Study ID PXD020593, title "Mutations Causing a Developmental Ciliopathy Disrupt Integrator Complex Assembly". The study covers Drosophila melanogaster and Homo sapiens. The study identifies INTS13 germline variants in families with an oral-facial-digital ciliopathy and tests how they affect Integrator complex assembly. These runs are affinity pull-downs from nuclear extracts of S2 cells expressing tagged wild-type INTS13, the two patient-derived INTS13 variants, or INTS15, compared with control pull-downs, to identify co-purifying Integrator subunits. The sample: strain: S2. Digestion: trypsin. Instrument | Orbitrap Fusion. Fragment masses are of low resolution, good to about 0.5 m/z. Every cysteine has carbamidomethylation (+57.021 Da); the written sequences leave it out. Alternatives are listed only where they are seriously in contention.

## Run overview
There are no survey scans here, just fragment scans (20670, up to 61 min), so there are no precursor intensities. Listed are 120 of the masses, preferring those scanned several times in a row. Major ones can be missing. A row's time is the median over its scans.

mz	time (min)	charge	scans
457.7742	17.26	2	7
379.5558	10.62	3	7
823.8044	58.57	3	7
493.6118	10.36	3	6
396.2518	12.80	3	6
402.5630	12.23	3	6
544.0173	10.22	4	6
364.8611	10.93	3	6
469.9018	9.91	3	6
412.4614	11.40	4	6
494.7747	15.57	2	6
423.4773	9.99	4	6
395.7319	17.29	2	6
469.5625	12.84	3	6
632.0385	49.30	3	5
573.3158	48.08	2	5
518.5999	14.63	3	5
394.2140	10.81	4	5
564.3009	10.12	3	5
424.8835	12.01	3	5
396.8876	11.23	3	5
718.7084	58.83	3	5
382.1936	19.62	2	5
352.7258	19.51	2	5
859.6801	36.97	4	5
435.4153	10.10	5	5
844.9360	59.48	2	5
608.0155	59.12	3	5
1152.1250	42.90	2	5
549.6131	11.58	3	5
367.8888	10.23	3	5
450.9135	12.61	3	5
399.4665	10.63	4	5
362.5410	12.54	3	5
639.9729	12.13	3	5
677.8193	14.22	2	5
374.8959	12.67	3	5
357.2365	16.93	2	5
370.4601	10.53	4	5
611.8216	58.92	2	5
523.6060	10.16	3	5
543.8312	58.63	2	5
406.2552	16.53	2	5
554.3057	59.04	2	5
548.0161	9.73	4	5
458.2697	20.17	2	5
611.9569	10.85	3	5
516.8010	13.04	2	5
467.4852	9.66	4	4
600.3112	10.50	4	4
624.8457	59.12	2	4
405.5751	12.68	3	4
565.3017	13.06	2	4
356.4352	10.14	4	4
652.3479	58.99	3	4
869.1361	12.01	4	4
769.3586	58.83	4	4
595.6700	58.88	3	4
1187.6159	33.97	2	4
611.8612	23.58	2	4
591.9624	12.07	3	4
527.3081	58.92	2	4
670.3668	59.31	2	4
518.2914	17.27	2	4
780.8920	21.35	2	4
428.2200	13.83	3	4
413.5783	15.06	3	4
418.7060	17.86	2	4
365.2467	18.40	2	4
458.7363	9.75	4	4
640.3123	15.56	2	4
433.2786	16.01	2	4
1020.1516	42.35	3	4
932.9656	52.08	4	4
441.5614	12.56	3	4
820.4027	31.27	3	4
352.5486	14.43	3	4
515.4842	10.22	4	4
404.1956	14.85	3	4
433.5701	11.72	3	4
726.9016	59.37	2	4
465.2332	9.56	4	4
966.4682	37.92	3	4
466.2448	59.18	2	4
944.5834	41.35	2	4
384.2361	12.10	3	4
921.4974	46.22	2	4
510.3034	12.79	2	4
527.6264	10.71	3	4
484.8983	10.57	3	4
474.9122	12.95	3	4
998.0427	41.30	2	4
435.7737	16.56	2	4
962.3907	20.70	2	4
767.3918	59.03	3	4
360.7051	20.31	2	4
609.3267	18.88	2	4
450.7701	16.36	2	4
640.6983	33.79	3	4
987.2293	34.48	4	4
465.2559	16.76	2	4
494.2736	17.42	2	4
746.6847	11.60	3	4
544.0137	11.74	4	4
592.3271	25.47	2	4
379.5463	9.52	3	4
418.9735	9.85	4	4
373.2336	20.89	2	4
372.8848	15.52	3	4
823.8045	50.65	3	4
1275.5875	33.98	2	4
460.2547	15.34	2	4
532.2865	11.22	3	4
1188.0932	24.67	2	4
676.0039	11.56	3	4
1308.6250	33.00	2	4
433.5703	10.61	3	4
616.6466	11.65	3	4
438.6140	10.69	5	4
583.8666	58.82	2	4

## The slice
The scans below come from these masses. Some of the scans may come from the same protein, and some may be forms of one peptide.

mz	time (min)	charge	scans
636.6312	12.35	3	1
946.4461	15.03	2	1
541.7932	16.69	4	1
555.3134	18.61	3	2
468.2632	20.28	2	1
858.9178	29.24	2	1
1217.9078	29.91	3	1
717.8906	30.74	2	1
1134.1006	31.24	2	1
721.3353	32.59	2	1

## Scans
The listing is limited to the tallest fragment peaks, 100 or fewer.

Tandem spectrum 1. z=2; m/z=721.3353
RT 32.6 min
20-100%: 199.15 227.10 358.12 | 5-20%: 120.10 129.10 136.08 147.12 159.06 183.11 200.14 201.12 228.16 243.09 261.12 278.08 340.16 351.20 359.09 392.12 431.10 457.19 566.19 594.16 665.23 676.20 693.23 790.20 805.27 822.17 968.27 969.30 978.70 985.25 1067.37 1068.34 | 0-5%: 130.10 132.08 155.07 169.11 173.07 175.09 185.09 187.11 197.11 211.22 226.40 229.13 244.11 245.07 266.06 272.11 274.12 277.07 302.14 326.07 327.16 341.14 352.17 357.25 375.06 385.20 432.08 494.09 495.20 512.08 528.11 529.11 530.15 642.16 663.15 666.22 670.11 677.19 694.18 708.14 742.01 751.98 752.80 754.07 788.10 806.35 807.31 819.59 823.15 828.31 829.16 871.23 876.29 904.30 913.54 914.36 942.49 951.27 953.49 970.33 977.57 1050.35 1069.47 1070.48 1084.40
Ions assigned: {"132.08": "y(1)", "358.12": "y(3)", "457.19": "y(4)", "953.49": "y(8)", "278.08": "b(2)", "392.12": "b(3)", "693.23": "b(6)", "822.17": "b(7)", "985.25": "b(8)", "1084.40": "b(9)", "243.09": "y(2)-H2O", "340.16": "y(3)-H2O", "375.06": "b(3)-NH3", "528.11": "b(5)-H2O", "676.20": "b(6)-NH3", "805.27": "b(7)-NH3", "968.27": "b(8)-NH3", "1067.37": "b(9)-NH3", "261.12": "y(2) or b(2)-NH3", "120.10": "Imm-F", "359.09": "y(3) iso1", "677.19": "b(6)-NH3 iso1", "694.18": "b(6) iso1", "823.15": "b(7) iso1", "969.30": "b(8)-NH3 iso1", "1068.34": "b(9)-NH3 iso1"}
Putative IDs:
1. YNNPGFEYVPEL [99%]
From: Regulatory protein zeste (Dmel\CG15107, A0A0B4KFV4)

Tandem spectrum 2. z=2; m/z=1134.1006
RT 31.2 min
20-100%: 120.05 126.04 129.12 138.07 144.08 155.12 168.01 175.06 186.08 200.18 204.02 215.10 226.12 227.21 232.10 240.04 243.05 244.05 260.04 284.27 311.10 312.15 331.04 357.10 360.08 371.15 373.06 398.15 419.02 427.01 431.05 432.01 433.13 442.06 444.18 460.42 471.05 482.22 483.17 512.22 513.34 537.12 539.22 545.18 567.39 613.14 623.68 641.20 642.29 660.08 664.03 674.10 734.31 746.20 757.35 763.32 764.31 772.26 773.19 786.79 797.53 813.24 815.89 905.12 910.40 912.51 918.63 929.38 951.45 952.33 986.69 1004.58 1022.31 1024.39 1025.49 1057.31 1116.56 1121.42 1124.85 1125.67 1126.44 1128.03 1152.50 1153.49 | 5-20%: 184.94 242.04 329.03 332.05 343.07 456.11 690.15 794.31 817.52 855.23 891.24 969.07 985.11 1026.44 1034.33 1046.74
Ions assigned: {"175.06": "y(1)", "312.15": "y(2)", "482.22": "y(4)", "763.32": "y(7)", "910.40": "y(8)", "1024.39": "y(9)", "1152.50": "y(10)", "912.51": "y(16) 2+", "969.07": "y(17) 2+", "1004.58": "y(18) 2+", "260.04": "b(2)", "331.04": "b(3)", "444.18": "b(4)", "772.26": "b(7)", "242.04": "b(2)-H2O", "232.10": "a(2)", "641.20": "b(6)-H2O or y(11) 2+", "1124.85": "precursor-H2O 2+", "120.05": "Imm-F", "764.31": "y(7) iso1", "773.19": "b(7) iso1", "1153.49": "y(10) iso1"}
Putative IDs:
1. CVALSQLLTEQNFPAIGIHR [99%]
From: ATP-dependent RNA helicase WM6 (Hel25E, Q27268)

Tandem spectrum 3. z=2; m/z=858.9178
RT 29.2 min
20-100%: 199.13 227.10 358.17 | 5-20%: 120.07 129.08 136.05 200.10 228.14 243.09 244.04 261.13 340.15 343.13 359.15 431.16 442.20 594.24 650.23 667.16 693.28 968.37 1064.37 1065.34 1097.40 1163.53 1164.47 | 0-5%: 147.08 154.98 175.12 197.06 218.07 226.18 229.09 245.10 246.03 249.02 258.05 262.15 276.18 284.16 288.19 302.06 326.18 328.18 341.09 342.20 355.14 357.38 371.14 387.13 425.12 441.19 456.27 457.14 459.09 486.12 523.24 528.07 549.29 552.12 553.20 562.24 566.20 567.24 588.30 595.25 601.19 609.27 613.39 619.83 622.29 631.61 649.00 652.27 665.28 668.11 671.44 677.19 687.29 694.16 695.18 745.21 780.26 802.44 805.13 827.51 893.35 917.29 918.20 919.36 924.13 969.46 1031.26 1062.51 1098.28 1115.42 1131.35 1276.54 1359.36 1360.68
Relative to scan 1, this peptide measures about 275.17 Da heavier. The peaks in common include scan 1's y(3) and y(4). Shifted by that mass: that scan's b(2) to 553.20 (b(4) here), b(3) to 667.16 (b(5) here), b(6) to 968.37 (b(8) here), b(7) to 1097.40 (b(9) here).
Ions assigned: {"261.13": "y(2)", "358.17": "y(3)", "457.14": "y(4)", "276.18": "b(2)", "553.20": "b(4)", "667.16": "b(5)", "968.37": "b(8)", "1097.40": "b(9)", "243.09": "y(2)-H2O", "340.15": "y(3)-H2O", "258.05": "b(2)-H2O", "650.23": "b(5)-NH3", "136.05": "Imm-Y", "359.15": "y(3) iso1", "668.11": "b(5) iso1", "969.46": "b(8) iso1", "1098.28": "b(9) iso1"}
Putative IDs:
1. FKYNNPGFEYVPEL [99%]
From: Regulatory protein zeste (Dmel\CG15107, A0A0B4KFV4)

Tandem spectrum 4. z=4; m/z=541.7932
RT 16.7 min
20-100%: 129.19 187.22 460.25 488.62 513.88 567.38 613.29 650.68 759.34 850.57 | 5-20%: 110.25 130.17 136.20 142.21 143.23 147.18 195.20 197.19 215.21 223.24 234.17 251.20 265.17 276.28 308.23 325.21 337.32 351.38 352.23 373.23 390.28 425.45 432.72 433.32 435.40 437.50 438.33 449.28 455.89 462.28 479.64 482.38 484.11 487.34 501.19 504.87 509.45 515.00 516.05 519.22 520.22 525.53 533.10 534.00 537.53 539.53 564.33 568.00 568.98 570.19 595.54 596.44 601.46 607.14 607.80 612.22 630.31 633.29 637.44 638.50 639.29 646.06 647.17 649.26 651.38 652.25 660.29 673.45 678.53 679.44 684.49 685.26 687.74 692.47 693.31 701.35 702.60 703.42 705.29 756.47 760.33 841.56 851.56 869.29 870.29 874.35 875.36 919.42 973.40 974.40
Ions assigned: {"147.18": "y(1)", "276.28": "y(2)", "390.28": "y(3)", "519.22": "y(4)", "647.17": "y(5)", "874.35": "y(7)", "973.40": "y(8)", "568.98": "y(9) 2+", "701.35": "y(11) 2+", "850.57": "y(14) 2+", "613.29": "y(15) 3+", "684.49": "y(17) 3+", "215.21": "b(2)", "596.44": "b(10) 2+", "646.06": "b(11) 2+", "759.34": "b(13) 2+", "129.19": "y(1)-H2O", "197.19": "b(2)-H2O", "187.22": "a(2)", "537.53": "precursor-H2O 4+", "110.25": "Imm-H", "136.20": "Imm-Y", "520.22": "y(4) iso1", "875.36": "y(7) iso1", "974.40": "y(8) iso1"}
Putative IDs:
1. LTLHGLQQHYVNLKENEK [99%]
From: ATP-dependent RNA helicase WM6 (Hel25E, Q27268)

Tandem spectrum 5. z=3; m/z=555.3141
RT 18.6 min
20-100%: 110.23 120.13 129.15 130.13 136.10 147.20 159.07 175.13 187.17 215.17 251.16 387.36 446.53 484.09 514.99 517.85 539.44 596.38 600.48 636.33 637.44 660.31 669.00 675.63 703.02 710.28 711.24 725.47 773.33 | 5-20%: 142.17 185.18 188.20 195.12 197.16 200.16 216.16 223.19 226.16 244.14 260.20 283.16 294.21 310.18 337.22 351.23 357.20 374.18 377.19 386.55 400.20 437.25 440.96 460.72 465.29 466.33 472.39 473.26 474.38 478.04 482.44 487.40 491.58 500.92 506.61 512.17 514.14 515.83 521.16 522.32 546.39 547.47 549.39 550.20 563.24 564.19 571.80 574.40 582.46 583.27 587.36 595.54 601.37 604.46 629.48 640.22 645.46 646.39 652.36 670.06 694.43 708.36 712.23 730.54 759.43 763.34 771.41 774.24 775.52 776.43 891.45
Compared with scan 4, the neutral mass is about 500.22 Da lighter. Recurring here: scan 4's b(2), b(10) 2+, b(13) 2+ and y(1). Shifted by that mass, divided by the ion's charge: that scan's y(7) to 374.18 (y(3) here), y(8) to 473.26 (y(4) here), y(14) 2+ to 600.48 (y(10) 2+ here), y(17) 3+ to 517.85 (y(13) 3+ here).
Ions assigned: {"147.20": "y(1)", "260.20": "y(2)", "374.18": "y(3)", "473.26": "y(4)", "636.33": "y(5)", "773.33": "y(6)", "571.80": "y(9) 2+", "600.48": "y(10) 2+", "669.00": "y(11) 2+", "725.47": "y(12) 2+", "484.09": "y(12) 3+", "517.85": "y(13) 3+", "215.17": "b(2)", "465.29": "b(4)", "763.34": "b(7)", "891.45": "b(8)", "514.99": "b(9) 2+", "596.38": "b(10) 2+", "703.02": "b(12) 2+", "759.43": "b(13) 2+", "129.15": "y(1)-H2O", "197.16": "b(2)-H2O", "187.17": "a(2)", "446.53": "b(8) 2+ or y(11) 3+", "136.10": "Imm-Y"}
Putative IDs:
1. LTLHGLQQHYVNLK [99%]
From: ATP-dependent RNA helicase WM6 (Hel25E, Q27268)

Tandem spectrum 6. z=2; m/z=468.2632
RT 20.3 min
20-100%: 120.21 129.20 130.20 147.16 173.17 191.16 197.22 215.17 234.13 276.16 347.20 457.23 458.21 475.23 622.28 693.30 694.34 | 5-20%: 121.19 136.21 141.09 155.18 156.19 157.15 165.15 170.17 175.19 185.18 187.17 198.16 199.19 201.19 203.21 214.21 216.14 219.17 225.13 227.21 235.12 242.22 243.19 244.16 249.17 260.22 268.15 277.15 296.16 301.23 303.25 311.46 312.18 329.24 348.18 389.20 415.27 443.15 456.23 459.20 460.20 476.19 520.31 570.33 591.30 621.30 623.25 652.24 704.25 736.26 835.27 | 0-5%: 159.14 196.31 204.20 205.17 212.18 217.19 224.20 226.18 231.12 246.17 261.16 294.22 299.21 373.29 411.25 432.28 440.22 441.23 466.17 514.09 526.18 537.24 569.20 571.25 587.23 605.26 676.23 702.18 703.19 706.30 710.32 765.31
Ions assigned: {"147.16": "y(1)", "234.13": "y(2)", "347.20": "y(3)", "475.23": "y(4)", "622.28": "y(5)", "693.30": "y(6)", "243.19": "b(2)", "129.20": "y(1)-H2O", "329.24": "y(3)-H2O", "457.23": "y(4)-H2O", "605.26": "y(5)-NH3", "225.13": "b(2)-H2O", "296.16": "b(3)-H2O", "443.15": "b(4)-H2O", "215.17": "a(2)", "120.21": "Imm-F", "476.19": "y(4) iso1", "623.25": "y(5) iso1", "694.34": "y(6) iso1"}
Putative IDs:
1. ELAFQISK [98%]
From: ATP-dependent RNA helicase WM6 (Hel25E, Q27268) (or a close relative)

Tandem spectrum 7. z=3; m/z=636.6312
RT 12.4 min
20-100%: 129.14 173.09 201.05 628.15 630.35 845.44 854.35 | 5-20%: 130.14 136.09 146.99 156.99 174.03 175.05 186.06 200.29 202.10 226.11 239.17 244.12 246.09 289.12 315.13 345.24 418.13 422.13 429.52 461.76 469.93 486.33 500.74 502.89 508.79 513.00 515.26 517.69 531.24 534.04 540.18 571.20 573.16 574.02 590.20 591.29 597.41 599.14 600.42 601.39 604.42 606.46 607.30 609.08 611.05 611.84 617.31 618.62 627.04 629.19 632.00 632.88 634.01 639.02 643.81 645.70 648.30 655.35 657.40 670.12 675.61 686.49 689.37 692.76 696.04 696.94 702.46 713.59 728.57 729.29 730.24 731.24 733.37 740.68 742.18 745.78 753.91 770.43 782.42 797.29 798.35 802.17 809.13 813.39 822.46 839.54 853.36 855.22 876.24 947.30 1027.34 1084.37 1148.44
Ions assigned: {"175.05": "y(1)", "289.12": "y(2)", "418.13": "y(3)", "628.15": "y(5)", "729.29": "y(6)", "947.30": "y(8)", "1148.44": "y(10)", "639.02": "y(11) 2+", "753.91": "y(13) 2+", "797.29": "y(14) 2+", "854.35": "y(15) 2+", "201.05": "b(2)", "315.13": "b(3)", "590.20": "b(11) 2+", "689.37": "b(13) 2+", "745.78": "b(14) 2+", "845.44": "y(15)-H2O 2+", "173.09": "a(2)", "629.19": "y(5) iso1"}
Putative IDs:
1. SINSDDKSNAM(+15.99)TPLENR [99%]
From: Regulatory protein zeste (Dmel\CG15107, A0A0B4KFV4)

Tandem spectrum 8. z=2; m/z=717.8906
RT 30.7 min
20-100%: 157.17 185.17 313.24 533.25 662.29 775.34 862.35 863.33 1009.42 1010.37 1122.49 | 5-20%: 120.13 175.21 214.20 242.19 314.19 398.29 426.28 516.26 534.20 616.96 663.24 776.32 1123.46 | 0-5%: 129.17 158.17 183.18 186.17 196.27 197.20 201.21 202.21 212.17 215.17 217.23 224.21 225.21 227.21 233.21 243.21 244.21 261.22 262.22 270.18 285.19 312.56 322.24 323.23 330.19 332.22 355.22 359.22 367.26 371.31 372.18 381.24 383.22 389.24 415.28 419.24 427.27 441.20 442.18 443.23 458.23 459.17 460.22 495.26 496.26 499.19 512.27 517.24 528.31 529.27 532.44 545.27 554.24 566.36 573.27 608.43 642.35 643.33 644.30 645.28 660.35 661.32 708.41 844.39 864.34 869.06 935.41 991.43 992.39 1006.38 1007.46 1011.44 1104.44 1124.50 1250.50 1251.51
Ions assigned: {"175.21": "y(1)", "322.24": "y(2)", "533.25": "y(4)", "662.29": "y(5)", "775.34": "y(6)", "862.35": "y(7)", "1009.42": "y(8)", "1122.49": "y(9)", "1250.50": "y(10)", "185.17": "b(2)", "313.24": "b(3)", "426.28": "b(4)", "573.27": "b(5)", "660.35": "b(6)", "419.24": "y(3)-NH3", "516.26": "y(4)-NH3", "644.30": "y(5)-H2O", "991.43": "y(8)-H2O", "616.96": "y(10)-H2O 2+", "642.35": "b(6)-H2O", "285.19": "a(3)", "398.29": "a(4)", "545.27": "a(5)", "157.17": "a(2) or y(1)-H2O", "120.13": "Imm-F", "427.27": "b(4) iso1", "517.24": "y(4)-NH3 iso1", "534.20": "y(4) iso1", "663.24": "y(5) iso1", "776.32": "y(6) iso1", "863.33": "y(7) iso1", "1010.37": "y(8) iso1", "1123.46": "y(9) iso1", "1251.51": "y(10) iso1"}
Putative IDs:
1. ALQIFSLEPNFR [99%]
From: Regulatory protein zeste (Dmel\CG15107, A0A0B4KFV4)

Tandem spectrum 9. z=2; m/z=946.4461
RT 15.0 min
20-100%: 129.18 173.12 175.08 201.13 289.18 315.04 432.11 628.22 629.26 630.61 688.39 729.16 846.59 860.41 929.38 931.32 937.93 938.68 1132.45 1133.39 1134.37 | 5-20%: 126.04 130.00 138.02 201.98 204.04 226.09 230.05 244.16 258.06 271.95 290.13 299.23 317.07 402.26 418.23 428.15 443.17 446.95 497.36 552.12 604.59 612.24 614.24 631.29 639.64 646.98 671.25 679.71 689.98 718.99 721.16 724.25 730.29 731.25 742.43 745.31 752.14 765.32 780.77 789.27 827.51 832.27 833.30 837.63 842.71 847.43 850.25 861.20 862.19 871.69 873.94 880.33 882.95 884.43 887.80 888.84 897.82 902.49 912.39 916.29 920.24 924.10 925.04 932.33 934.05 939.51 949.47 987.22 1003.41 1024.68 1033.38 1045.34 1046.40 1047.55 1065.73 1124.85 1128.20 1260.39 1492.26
Against scan 7, this peptide measures about 15.99 Da lighter. Recurring here: that scan's b(2), b(3), y(1), y(2), y(3), y(5) and y(6). Moved by the same mass, divided by the ion's charge: scan 7's y(8) to 931.32, y(10) to 1132.45, y(14) 2+ to 789.27, y(15) 2+ to 846.59.
Ions assigned: {"175.08": "y(1)", "289.18": "y(2)", "418.23": "y(3)", "628.22": "y(5)", "729.16": "y(6)", "860.41": "y(7)", "931.32": "y(8)", "1045.34": "y(9)", "1132.45": "y(10)", "1260.39": "y(11)", "688.39": "y(12) 2+", "789.27": "y(14) 2+", "846.59": "y(15) 2+", "201.13": "b(2)", "315.04": "b(3)", "402.26": "b(4)", "614.24": "b(6)-H2O", "173.12": "a(2)", "629.26": "y(5) iso1", "730.29": "y(6) iso1", "932.33": "y(8) iso1", "1046.40": "y(9) iso1", "1133.39": "y(10) iso1"}
Putative IDs:
1. SINSDDKSNAMTPLENR [99%]
From: Regulatory protein zeste (Dmel\CG15107, A0A0B4KFV4)

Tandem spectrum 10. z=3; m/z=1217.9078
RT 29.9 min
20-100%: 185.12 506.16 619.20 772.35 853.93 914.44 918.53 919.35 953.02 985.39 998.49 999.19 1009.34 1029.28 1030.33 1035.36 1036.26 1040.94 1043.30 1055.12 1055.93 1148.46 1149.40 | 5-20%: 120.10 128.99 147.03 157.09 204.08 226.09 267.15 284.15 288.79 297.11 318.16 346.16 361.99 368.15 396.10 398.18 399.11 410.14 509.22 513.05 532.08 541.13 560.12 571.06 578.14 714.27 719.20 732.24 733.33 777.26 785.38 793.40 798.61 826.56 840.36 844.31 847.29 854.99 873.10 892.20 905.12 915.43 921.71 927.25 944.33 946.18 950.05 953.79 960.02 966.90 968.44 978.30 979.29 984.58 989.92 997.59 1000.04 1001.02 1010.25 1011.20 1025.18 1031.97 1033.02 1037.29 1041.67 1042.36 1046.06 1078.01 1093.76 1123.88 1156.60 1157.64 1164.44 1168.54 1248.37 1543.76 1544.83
Ions assigned: {"147.03": "y(1)", "346.16": "y(3)", "506.16": "y(4)", "619.20": "y(5)", "732.24": "y(6)", "847.29": "y(7)", "978.30": "y(8)", "1035.36": "y(9)", "1148.46": "y(10)", "1543.76": "y(14)", "772.35": "y(14) 2+", "1042.36": "y(18) 2+", "185.12": "b(2)", "284.15": "b(3)", "399.11": "b(4)", "1029.28": "b(9)", "785.38": "b(14) 2+", "853.93": "b(15) 2+", "918.53": "b(16) 2+", "998.49": "b(17) 2+", "1055.12": "b(18) 2+", "128.99": "y(1)-H2O", "714.27": "y(6)-H2O", "541.13": "b(5)-H2O", "157.09": "a(2)", "892.20": "b(8) or b(24) 3+", "120.10": "Imm-F", "979.29": "y(8) iso1", "1149.40": "y(10) iso1", "1544.83": "y(14) iso1"}
Putative IDs:
1. AIVDCGFEHPSEVQHECIPQAVLGMDILCQAK [99%]
From: ATP-dependent RNA helicase WM6 (Hel25E, Q27268)

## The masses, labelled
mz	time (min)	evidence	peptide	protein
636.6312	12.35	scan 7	SINSDDKSNAM(+15.99)TPLENR	Regulatory protein zeste (A0A0B4KFV4)
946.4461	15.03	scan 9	SINSDDKSNAMTPLENR	Regulatory protein zeste (A0A0B4KFV4)
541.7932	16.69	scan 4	LTLHGLQQHYVNLKENEK	Hel25E
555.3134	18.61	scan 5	LTLHGLQQHYVNLK	Hel25E
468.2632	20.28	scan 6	ELAFQISK	Hel25E (or a close relative)
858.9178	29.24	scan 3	FKYNNPGFEYVPEL	Regulatory protein zeste (A0A0B4KFV4)
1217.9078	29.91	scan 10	AIVDCGFEHPSEVQHECIPQAVLGMDILCQAK	Hel25E
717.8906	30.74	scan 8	ALQIFSLEPNFR	Regulatory protein zeste (A0A0B4KFV4)
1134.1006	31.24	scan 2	CVALSQLLTEQNFPAIGIHR	Hel25E
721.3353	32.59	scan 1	YNNPGFEYVPEL	Regulatory protein zeste (A0A0B4KFV4)

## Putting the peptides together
- Scans 1, 3, 7, 8 and 9: 4 peptides of Regulatory protein zeste (Dmel\CG15107, A0A0B4KFV4). These scans cover residues 79-107 and 230-243 of its 243 residues.
- Scans 2, 4, 5, 6 and 10: 5 peptides of ATP-dependent RNA helicase WM6 (Hel25E, Q27268). These scans cover residues 55-86, 121-128, 254-271 and 297-316 of its 424 residues. 1 of the peptides could also come from a close relative.